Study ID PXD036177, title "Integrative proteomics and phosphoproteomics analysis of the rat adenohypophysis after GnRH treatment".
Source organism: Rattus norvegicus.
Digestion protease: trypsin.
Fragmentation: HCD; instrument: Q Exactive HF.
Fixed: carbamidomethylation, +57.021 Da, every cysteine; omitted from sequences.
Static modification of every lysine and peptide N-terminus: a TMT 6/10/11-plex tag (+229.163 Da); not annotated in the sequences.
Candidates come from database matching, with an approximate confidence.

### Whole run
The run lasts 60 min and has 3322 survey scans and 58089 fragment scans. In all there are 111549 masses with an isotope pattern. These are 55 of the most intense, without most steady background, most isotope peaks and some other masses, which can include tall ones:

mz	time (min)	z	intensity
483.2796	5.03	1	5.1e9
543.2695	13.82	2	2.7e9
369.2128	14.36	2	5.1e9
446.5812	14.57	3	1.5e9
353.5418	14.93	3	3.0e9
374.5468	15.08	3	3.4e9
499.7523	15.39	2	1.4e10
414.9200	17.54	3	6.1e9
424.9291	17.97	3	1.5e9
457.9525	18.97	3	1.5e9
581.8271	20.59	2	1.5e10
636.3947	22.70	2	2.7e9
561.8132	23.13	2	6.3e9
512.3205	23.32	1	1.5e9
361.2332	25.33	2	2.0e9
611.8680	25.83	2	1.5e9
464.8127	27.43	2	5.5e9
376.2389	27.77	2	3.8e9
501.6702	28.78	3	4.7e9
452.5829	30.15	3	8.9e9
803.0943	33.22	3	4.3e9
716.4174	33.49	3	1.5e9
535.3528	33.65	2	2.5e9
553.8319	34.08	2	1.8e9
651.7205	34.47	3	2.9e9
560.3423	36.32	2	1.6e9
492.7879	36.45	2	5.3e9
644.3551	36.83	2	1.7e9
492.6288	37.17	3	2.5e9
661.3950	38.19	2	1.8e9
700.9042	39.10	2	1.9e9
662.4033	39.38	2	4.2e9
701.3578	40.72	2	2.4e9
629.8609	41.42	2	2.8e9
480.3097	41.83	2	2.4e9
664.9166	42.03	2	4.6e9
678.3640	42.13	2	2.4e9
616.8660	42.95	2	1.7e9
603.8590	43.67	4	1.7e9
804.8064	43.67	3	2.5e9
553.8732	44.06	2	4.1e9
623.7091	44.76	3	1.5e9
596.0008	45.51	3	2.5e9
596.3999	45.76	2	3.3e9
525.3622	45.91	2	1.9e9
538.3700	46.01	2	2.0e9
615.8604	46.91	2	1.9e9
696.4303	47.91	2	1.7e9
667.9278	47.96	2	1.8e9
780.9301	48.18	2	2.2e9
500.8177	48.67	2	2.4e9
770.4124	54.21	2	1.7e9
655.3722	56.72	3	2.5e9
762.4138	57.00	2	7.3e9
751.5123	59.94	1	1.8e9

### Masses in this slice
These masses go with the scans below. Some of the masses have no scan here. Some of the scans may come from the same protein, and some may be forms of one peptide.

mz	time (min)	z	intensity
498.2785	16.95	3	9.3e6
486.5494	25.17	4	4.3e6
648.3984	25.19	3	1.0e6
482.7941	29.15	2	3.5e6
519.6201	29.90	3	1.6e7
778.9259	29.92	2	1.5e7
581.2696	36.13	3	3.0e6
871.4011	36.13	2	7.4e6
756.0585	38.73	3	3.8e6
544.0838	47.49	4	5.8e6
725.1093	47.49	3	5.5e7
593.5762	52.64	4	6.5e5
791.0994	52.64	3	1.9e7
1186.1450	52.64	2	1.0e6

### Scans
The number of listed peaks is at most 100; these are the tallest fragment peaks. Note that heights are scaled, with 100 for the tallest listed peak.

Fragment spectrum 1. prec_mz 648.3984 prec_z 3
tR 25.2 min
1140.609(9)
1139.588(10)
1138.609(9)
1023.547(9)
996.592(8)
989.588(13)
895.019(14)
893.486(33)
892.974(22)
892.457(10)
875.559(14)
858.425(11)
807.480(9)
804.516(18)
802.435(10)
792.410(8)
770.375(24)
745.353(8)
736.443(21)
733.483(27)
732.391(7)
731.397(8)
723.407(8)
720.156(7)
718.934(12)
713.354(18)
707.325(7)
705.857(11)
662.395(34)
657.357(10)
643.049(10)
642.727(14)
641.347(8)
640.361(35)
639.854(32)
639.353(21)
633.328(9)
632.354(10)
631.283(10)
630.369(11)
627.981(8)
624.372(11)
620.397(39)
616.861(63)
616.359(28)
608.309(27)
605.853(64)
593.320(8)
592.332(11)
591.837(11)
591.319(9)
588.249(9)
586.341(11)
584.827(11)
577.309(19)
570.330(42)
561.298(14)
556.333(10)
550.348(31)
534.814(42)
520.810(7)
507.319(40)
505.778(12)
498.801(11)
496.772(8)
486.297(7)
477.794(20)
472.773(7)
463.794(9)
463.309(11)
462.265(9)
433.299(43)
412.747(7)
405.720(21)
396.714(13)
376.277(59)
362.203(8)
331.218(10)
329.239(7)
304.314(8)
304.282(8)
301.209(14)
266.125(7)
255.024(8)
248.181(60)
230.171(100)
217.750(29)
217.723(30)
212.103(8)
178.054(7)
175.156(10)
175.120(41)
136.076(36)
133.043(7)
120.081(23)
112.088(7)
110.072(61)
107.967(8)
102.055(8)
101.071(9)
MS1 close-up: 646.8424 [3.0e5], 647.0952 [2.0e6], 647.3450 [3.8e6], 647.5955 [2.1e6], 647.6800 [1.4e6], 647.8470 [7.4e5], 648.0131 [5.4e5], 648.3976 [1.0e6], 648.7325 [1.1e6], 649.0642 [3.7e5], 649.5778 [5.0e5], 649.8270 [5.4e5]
Fragment annotation: y1+ +K 376.277; y2+ +M 507.319; y3+ +I 620.397; y4+ +I 733.483; y5+ +A 804.516; y6+ +A 875.559; y7+ +N 989.588; b4++ 477.794; b5++ +N 534.814; b6++ +A 570.330; b7++ +A 605.853; b8++ +I 662.395; b9++ +I 718.934; precursor-NH3+++ 642.727; Imm-E 102.055; Imm-H 110.072; cleaved tag 230.171
Likeliest peptide: KETHNAAIIMK, 99%
From: Glia maturation factor beta (Gmfb, Q63228)

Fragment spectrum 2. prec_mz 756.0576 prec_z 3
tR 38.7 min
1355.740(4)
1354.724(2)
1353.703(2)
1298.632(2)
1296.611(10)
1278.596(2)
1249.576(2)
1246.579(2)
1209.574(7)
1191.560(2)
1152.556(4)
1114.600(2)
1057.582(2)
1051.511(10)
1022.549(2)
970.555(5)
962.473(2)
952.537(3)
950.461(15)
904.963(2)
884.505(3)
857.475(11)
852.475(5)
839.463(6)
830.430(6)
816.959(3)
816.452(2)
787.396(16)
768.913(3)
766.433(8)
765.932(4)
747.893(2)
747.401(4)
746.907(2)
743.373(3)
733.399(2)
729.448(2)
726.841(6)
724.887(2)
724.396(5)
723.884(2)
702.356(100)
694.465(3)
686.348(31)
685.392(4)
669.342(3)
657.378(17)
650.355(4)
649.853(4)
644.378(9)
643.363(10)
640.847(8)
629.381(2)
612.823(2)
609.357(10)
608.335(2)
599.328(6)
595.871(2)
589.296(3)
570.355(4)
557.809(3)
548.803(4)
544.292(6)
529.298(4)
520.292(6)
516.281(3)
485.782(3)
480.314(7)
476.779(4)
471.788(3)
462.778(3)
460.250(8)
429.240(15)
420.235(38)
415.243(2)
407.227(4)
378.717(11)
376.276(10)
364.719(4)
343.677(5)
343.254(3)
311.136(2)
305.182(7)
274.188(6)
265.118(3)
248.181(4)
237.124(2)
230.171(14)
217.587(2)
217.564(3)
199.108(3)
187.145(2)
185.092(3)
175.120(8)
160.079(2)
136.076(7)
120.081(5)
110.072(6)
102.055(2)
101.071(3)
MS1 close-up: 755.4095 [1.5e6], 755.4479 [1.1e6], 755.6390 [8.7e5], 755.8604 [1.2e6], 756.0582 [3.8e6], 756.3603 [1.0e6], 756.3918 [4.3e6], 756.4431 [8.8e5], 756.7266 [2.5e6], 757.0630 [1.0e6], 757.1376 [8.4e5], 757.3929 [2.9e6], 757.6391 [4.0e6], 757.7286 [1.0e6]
Fragment annotation: y1+ +R 175.120; y2+ +V 274.188; y4+ +GE 460.250; y5+ +E 589.296; y6+ +P 686.348; y6++ 343.677; y7+ +T 787.396; y8+ +Y 950.461; y9+ +T 1051.511; y10+ +T 1152.556; y11+ +G 1209.574; y12+ +S 1296.611; b1+ +L 343.254; b2+ +H 480.314; b3+ +E 609.357; b3++ 305.182; b4++ +F 378.717; b5+ +T 857.475; b5++ 429.240; b6+ +I 970.555; b6++ 485.782; b7+ +S 1057.582; b7++ 529.298; b8+ +G 1114.600; b8++ 557.809; b9++ +T 608.335; y11-H2O+ 1191.560; y12-H2O+ 1278.596; b5-H2O+ 839.463; b5-H2O++ 420.235; b6-H2O+ 952.537; b6-H2O++ 476.779; b7-H2O++ 520.292; b8-H2O++ 548.803; b9-H2O++ 599.328; b10-H2O++ 649.853; b13-H2O++ 830.430; int TP 199.108; int TY-CO 237.124; int TY 265.118; Imm-E 102.055; Imm-H 110.072; Imm-F 120.081; Imm-Y 136.076; cleaved tag 230.171; b10-H2O++ isotope 650.355
Likeliest peptide: LHEFTISGTTYTPEGEVR, 99%
From: Sarcoplasmic/endoplasmic reticulum calcium ATPase 3 (Atp2a3, P18596)

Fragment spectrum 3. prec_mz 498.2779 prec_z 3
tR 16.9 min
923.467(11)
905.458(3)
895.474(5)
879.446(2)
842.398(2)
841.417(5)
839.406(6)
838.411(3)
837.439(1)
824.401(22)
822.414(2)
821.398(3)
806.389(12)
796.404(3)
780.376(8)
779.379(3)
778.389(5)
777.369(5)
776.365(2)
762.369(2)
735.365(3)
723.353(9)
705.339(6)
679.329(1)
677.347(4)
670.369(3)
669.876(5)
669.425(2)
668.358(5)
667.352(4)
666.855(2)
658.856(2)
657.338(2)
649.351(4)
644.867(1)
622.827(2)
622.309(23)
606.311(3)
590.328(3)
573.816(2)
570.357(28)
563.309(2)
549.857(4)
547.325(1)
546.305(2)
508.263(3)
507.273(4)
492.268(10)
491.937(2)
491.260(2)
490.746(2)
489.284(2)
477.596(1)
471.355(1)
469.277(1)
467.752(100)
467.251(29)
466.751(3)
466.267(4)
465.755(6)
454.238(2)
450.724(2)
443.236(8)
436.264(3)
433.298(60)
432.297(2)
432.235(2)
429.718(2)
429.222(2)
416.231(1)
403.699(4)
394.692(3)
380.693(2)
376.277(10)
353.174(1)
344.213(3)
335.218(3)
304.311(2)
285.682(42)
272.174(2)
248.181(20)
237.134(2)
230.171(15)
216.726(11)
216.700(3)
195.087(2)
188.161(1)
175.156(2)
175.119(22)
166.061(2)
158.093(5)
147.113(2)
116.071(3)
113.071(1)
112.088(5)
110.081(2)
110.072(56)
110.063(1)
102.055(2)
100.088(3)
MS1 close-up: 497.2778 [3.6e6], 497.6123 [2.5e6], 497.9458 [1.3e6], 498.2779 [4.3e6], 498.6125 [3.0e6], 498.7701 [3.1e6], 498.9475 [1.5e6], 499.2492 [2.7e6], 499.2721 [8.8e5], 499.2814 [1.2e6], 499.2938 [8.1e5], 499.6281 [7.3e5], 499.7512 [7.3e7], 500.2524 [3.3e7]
Fragment annotation: y1+ +K 376.277; y2+ +G 433.298; y3+ +H 570.357; y3++ 285.682; y4+ +V 669.425; y4++ 335.218; y6++ +TT 436.264; b1+ +N 344.213; b2+ +Y 507.273; b3+ +D 622.309; b4+ +T 723.353; b5+ +T 824.401; b6+ +V 923.467; b4-H2O+ 705.339; b5-H2O+ 806.389; b6-H2O+ 905.458; a5+ 796.404; a6+ 895.474; int HG 195.087; int VH 237.134; Imm-H 110.072; cleaved tag 230.171
Likeliest peptide: NYDTTVHGK, 99%
From: Unconventional myosin-Id (Myo1d, Q63357)

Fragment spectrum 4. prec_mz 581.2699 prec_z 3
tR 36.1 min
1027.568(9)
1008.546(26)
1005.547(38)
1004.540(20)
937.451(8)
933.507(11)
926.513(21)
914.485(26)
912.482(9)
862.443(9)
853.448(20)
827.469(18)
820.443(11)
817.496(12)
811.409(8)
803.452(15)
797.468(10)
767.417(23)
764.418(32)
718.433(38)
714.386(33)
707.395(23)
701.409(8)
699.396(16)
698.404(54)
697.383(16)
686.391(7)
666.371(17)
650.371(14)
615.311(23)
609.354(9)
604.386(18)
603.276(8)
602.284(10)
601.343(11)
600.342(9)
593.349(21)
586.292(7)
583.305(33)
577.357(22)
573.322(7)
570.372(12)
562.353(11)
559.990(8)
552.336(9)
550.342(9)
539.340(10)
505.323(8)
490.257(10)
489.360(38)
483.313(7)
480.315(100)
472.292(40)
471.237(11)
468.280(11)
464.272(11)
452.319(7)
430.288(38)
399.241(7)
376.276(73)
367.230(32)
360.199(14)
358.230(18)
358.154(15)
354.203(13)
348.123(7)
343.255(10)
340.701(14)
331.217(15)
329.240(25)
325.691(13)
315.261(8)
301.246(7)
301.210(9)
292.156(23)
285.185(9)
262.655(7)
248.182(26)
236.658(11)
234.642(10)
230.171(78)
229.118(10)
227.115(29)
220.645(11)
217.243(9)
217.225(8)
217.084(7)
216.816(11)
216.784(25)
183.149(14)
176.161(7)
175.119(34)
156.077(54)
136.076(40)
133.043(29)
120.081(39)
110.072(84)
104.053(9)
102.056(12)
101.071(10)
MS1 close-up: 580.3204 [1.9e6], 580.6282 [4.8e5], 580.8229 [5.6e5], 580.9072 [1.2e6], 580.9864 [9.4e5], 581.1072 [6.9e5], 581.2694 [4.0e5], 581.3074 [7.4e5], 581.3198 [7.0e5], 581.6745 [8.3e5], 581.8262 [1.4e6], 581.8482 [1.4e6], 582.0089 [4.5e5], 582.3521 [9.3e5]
Fragment annotation: y1+ +H 156.077; y2+ +A 227.115; y3+ +M 358.154; y4+ +L 471.237; y5+ +M 602.284; b1+ +T 331.217; b2+ +V 430.288; b3+ +Y 593.349; b4+ +G 650.371; b5+ +G 707.395; b6+ +G 764.418; int SEM 348.123; Imm-E 102.056; Imm-M 104.053; Imm-H 110.072; Imm-C(cam) 133.043; Imm-Y 136.076; cleaved tag 230.171
Likeliest peptide: TVYGGGCSEMLMAH, 99%
From: T-complex protein 1 subunit beta (Cct2, Q5XIM9)

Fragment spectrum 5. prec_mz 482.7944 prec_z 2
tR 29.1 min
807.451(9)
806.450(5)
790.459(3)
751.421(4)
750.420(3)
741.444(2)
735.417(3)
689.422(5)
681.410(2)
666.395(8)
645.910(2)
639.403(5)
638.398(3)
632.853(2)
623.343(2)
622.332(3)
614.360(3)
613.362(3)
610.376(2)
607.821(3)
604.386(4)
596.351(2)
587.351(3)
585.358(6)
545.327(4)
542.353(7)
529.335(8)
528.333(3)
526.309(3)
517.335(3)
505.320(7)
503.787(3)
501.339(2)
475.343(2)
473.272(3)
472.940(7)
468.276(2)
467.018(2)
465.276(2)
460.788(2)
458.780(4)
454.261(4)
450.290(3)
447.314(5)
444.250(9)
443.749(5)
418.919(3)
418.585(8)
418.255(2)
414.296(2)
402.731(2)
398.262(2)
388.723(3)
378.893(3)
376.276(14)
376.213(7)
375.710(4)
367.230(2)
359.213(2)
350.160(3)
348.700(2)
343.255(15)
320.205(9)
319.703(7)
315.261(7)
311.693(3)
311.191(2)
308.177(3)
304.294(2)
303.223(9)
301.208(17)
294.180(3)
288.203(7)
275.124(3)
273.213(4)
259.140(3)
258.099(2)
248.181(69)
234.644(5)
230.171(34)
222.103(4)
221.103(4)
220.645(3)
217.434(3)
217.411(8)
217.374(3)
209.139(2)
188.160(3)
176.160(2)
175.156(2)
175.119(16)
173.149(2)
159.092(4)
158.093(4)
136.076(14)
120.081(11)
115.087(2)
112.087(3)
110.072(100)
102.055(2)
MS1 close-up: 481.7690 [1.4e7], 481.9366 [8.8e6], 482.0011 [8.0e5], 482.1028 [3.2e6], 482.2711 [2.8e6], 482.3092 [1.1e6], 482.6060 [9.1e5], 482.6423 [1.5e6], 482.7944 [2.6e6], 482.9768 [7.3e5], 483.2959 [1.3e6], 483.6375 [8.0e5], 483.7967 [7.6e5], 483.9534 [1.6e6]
Fragment annotation: y1+ +R 175.119; y6+ 622.332; b1+ +I 343.255; b4+ +GAA 542.353; b5+ +F 689.422; b6+ +T 790.459; y1-NH3+ 158.093; y2-NH3+ 259.140; a1+ 315.261; Imm-R-NH3 112.087; Imm-F 120.081; cleaved tag 230.171
Likeliest peptide: IGAAFTR, 85%
From: DNA topoisomerase (Top3a, D4A6J4)

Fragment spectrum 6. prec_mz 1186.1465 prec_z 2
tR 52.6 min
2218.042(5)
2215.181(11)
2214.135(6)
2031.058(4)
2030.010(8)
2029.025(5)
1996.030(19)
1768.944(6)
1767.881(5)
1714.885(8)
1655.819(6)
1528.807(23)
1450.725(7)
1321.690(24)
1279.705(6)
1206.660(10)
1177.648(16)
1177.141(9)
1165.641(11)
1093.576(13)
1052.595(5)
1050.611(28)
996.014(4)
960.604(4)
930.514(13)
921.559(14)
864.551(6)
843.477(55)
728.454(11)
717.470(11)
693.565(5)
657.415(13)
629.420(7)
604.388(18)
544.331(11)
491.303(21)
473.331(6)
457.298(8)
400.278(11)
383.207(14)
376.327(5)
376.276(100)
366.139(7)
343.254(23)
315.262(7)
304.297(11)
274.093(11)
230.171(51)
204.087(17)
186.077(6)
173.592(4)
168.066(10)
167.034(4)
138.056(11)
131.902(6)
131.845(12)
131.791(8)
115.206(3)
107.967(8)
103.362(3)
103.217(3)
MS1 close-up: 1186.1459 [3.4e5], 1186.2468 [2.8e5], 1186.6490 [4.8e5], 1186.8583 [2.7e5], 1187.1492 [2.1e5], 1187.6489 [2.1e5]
Fragment annotation: y1+ +K 376.276; y2+ +D 491.303; y3+ +L 604.388; y4+ +L 717.470; y5+ +F 864.551; y6+ +G 921.559; y7+ +E 1050.611; y8+ +D 1165.641; y11+ +SYL 1528.807; y13+ +AD 1714.885; y17+ 2029.025; b1+ +L 343.254; b2+ +G 400.278; b3+ +G 457.298; b4+ +S 544.331; b5+ +L 657.415; b6+ +A 728.454; b7+ +D 843.477; b8+ +S 930.514; b9+ +Y 1093.576; b10+ +L 1206.660; b11+ +D 1321.690; b12+ +E 1450.725; b15+ +GFL 1767.881; b17+ +LD 1996.030; a1+ 315.262; a5+ 629.420; precursor-H2O++ 1177.141; precursor-NH3++ 1177.648; cleaved tag 230.171
Likeliest peptide: LGGSLADSYLDEGFLLDK, 99%
From: T-complex protein 1 subunit beta (Cct2, Q5XIM9)

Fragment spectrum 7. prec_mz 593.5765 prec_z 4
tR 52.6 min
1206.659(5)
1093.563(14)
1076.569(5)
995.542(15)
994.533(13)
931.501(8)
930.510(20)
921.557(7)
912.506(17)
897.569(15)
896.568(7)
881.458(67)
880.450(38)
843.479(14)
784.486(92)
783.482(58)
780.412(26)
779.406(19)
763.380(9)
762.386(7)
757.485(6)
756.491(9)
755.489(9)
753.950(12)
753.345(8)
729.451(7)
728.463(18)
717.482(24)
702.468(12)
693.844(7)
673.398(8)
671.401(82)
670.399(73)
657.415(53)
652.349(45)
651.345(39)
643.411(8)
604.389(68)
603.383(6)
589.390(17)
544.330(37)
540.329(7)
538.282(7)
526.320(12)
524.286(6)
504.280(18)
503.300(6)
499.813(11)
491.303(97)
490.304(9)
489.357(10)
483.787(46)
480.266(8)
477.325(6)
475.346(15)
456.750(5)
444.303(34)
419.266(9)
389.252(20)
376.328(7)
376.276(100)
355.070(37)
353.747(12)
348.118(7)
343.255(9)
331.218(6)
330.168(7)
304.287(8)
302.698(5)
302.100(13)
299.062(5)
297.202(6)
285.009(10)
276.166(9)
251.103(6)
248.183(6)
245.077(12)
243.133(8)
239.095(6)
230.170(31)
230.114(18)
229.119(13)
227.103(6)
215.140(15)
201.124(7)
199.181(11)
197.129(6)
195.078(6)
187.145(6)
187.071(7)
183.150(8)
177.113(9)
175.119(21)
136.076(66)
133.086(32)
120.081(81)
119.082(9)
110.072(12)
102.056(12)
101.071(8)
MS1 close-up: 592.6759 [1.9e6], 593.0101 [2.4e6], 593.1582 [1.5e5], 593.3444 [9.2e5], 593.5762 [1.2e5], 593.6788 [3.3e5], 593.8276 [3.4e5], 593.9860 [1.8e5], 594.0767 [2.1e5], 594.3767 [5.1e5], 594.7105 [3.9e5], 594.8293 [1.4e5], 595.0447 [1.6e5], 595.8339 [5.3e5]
The same neutral mass as scan 6, in a different charge state and at about the same time. The peaks in common include that scan's b7+, b8+, b9+, b10+, y1+, y2+, y3+ and y6+.
Fragment annotation: y1+ +K 376.276; y2+ +D 491.303; y3+ +L 604.389; y3++ 302.698; y6+ +GFL 921.557; b1+ +L 343.255; b4+ +GGS 544.330; b5+ +L 657.415; b7+ +AD 843.479; b8+ +S 930.510; b9+ +Y 1093.563; b10+ +L 1206.659; b4-H2O+ 526.320; b8-H2O+ 912.506; int DEG 302.100; Imm-E 102.056; Imm-F 120.081; Imm-Y 136.076; cleaved tag 230.170
Likeliest peptide: LGGSLADSYLDEGFLLDK, 99%
From: T-complex protein 1 subunit beta (Cct2, Q5XIM9)
Probable co-eluting peptide: TLPELITQFDLTR (3+), giving y1+ 175.119; y2+ 276.166; y3+ 389.252; b2+ 444.303; y4+ 504.280; y5+ 651.345; b4+ 670.399; y6+ 779.406; b5+ 783.482; y7+ 880.450; b6+ 896.568

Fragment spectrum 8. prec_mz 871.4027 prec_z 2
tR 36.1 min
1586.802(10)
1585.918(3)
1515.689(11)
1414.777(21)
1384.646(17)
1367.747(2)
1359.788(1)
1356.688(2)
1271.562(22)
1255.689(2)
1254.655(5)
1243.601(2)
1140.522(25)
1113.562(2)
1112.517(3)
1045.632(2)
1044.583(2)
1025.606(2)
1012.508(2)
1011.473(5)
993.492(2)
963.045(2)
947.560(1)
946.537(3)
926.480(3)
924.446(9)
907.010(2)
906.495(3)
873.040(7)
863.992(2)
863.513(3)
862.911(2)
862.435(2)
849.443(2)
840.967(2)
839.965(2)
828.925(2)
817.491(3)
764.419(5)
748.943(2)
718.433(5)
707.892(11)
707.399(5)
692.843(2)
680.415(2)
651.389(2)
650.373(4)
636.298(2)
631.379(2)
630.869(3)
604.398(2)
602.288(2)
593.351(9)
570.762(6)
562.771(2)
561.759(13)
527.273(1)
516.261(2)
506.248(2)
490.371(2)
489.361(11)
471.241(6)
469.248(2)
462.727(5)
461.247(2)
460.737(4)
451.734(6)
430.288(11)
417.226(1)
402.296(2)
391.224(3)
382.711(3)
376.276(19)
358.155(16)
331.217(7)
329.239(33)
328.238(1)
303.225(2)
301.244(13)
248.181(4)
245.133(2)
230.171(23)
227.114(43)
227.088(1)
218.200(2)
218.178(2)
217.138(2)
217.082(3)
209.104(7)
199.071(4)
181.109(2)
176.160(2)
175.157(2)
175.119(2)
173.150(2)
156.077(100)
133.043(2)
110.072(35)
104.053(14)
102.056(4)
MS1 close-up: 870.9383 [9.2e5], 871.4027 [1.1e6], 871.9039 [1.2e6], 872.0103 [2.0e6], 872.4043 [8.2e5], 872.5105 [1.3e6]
The same neutral mass as scan 4, at another charge and at about the same time. Shared peaks include that scan's b3+, b4+, b5+, b6+, y1+, y2+, y3+ and y4+.
Fragment annotation: y1+ +H 156.077; y2+ +A 227.114; y3+ +M 358.155; y4+ +L 471.241; b1+ +T 331.217; b2+ +V 430.288; b3+ +Y 593.351; b4+ +G 650.373; b5+ +G 707.399; b6+ +G 764.419; b7+ +C 924.446; b8+ +S 1011.473; b9+ +E 1140.522; b10+ +M 1271.562; b11+ +L 1384.646; b12+ +M 1515.689; y2-H2O+ 209.104; a1+ 303.225; a2+ 402.296; int SE-H2O 199.071; int SE 217.082; int ML-CO 217.138; int ML 245.133; Imm-E 102.056; Imm-M 104.053; Imm-H 110.072; Imm-C(cam) 133.043; cleaved tag 230.171
Likeliest peptide: TVYGGGCSEMLMAH, 99%
From: T-complex protein 1 subunit beta (Cct2, Q5XIM9)

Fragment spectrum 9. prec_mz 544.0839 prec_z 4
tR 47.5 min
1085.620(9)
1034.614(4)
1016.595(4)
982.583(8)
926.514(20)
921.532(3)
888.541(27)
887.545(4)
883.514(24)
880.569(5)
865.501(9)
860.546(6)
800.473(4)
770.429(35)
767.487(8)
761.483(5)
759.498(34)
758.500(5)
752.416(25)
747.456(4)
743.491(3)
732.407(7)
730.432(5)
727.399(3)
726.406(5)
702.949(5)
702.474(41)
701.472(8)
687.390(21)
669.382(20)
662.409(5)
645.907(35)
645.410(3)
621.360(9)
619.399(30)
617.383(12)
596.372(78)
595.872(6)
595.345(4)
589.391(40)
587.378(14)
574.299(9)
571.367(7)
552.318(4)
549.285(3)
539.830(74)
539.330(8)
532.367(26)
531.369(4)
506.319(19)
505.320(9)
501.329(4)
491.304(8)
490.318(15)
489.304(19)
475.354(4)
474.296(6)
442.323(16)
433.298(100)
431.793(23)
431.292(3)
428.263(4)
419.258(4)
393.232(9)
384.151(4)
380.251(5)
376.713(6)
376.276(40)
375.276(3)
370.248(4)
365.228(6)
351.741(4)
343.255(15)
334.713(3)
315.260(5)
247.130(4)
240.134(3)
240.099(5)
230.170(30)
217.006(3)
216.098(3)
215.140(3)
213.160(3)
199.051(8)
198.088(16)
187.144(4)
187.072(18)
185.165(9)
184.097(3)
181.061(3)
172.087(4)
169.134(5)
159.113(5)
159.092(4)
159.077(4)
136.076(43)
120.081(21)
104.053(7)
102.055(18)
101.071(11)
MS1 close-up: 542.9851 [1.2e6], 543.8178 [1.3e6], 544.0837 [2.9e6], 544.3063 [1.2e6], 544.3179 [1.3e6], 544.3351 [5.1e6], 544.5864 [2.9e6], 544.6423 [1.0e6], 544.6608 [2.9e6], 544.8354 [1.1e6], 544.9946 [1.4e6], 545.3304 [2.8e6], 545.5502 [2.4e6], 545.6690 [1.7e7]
Fragment annotation: y1+ +K 376.276; y2+ +E 505.320; y3++ +K 431.793; y4++ +D 489.304; y5++ +T 539.830; y6++ +I 596.372; y7++ +V 645.907; b1+ +Y 393.232; b2+ +L 506.319; b3+ +Y 669.382; b4+ +T 770.429; b5+ +L 883.514; b6+ +V 982.583; b4-H2O+ 752.416; b5-H2O+ 865.501; Imm-E 102.055; Imm-Y 136.076; cleaved tag 230.170
Likeliest peptide: YLYTLVITDKEK, 99%
From: Large ribosomal subunit protein eL38 (Rpl38, P63174)

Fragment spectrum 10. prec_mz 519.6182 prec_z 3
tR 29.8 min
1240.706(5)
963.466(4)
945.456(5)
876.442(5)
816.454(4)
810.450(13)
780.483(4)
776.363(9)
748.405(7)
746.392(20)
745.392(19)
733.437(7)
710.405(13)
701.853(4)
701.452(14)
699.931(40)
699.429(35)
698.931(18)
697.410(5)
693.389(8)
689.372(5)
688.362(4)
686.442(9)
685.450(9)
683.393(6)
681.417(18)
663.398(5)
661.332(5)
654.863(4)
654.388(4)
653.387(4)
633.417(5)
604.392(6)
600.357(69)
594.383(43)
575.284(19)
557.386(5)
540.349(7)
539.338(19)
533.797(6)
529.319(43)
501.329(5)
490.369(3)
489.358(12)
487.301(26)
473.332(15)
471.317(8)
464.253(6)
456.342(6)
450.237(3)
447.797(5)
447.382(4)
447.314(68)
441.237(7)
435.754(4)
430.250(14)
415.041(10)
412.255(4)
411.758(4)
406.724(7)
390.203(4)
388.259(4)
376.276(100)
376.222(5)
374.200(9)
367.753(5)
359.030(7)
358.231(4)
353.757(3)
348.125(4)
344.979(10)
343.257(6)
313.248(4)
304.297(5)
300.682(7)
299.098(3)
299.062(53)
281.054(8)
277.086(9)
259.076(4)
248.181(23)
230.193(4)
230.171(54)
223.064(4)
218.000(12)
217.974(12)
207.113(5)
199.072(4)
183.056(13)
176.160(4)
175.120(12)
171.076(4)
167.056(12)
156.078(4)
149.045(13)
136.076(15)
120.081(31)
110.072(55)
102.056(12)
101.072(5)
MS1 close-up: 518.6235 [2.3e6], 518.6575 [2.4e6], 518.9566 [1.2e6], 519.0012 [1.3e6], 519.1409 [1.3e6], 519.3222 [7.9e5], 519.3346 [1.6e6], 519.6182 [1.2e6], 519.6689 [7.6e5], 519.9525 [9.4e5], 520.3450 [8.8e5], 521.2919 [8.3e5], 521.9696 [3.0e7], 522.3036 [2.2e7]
Fragment annotation: y1+ +K 376.276; y2+ +A 447.314; y3+ +F 594.383; y4+ +S 681.417; y5+ +E 810.450; b2+ +EA 430.250; b3+ +V 529.319; b4+ +A 600.357; b6+ +M(ox)E 876.442; b7+ +S 963.466; y4-H2O+ 663.398; b5-CH4SO+ 683.393; b7-H2O+ 945.456; a3+ 501.329; int AM(ox)E 348.125; Imm-E 102.056; Imm-F 120.081; cleaved tag 230.171
Likeliest peptide: EAVAM(ox)ESFAK, 99%
From: T-complex protein 1 subunit beta (Cct2, Q5XIM9)
Probable co-eluting peptide: CGQLGVGNYK (3+), giving y2+ 539.338; b3+ 575.284; y3+ 653.387; b4+ 688.362; y4+ 710.405; b5+ 745.392

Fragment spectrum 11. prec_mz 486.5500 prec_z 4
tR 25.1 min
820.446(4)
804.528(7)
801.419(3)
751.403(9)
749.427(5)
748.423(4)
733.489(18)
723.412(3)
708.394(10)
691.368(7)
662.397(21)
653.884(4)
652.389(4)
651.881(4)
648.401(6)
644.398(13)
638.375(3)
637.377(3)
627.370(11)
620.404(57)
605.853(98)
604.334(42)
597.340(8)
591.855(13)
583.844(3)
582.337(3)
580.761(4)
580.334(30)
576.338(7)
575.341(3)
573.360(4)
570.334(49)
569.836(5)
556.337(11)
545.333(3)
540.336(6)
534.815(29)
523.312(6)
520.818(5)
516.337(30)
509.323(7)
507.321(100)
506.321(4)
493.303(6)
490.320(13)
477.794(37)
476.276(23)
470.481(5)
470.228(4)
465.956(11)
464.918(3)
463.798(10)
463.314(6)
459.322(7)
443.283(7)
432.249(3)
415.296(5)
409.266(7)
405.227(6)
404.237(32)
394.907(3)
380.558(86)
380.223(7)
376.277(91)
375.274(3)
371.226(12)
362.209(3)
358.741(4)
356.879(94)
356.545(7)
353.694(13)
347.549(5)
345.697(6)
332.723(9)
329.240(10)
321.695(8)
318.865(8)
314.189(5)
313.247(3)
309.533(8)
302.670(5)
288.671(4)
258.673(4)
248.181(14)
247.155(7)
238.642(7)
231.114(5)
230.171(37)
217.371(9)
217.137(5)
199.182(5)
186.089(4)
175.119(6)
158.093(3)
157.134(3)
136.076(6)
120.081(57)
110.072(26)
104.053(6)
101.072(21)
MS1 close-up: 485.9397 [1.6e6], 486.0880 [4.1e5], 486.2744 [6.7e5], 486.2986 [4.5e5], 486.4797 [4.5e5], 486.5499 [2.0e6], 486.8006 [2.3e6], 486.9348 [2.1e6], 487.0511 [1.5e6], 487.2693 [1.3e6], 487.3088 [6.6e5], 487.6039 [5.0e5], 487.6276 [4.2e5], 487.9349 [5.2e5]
The same neutral mass as scan 1, at another charge and at about the same time. Recurring here: scan 1's b6++, b7++, b8++, y1+, y2+, y3+, y4+ and y5+.
Fragment annotation: y1+ +K 376.277; y2+ +M 507.321; y3+ +I 620.404; y4+ +I 733.489; y5+ +A 804.528; b2++ +KE 358.741; b3++ +T 409.266; b4++ +H 477.794; b4+++ 318.865; b5++ +N 534.815; b5+++ 356.879; b6++ +A 570.334; b6+++ 380.558; b7++ +A 605.853; b7+++ 404.237; b8++ +I 662.397; b10+++ +IM 523.312; b7-NH3++ 597.340; b8-NH3++ 653.884; precursor+++ 648.401; int NA-CO 158.093; int NA 186.089; Imm-M 104.053; Imm-H 110.072; cleaved tag 230.171
Likeliest peptide: KETHNAAIIMK, 99%
From: Glia maturation factor beta (Gmfb, Q63228)
Probable co-eluting peptide: VM(ox)QFQGM(ox)K (3+), giving b2+ 476.276; y3+ 580.334; b3+ 604.334; y4+ 708.394; b4+ 751.403

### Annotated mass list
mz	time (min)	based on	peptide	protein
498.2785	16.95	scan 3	NYDTTVHGK	Myo1d
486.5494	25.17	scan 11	KETHNAAIIMK	Gmfb
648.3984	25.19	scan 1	KETHNAAIIMK	Gmfb
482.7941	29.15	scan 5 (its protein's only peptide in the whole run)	IGAAFTR	Top3a (rests on one peptide)
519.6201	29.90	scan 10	EAVAM(ox)ESFAK	Cct2
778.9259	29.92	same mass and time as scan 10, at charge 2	EAVAM(ox)ESFAK	Cct2
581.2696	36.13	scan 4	TVYGGGCSEMLMAH	Cct2
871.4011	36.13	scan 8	TVYGGGCSEMLMAH	Cct2
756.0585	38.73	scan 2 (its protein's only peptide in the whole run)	LHEFTISGTTYTPEGEVR	Atp2a3 (rests on one peptide)
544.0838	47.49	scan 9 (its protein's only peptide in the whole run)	YLYTLVITDKEK	Rpl38 (rests on one peptide)
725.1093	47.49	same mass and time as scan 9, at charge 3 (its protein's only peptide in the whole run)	YLYTLVITDKEK	Rpl38 (rests on one peptide)
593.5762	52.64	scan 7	LGGSLADSYLDEGFLLDK	Cct2
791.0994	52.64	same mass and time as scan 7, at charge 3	LGGSLADSYLDEGFLLDK	Cct2
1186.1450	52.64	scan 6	LGGSLADSYLDEGFLLDK	Cct2

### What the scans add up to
- Scans 4, 6, 7, 8 and 10: 3 peptides of T-complex protein 1 subunit beta (Cct2, Q5XIM9). These scans cover residues 205-222, 406-419 and 432-441 of its 535 residues.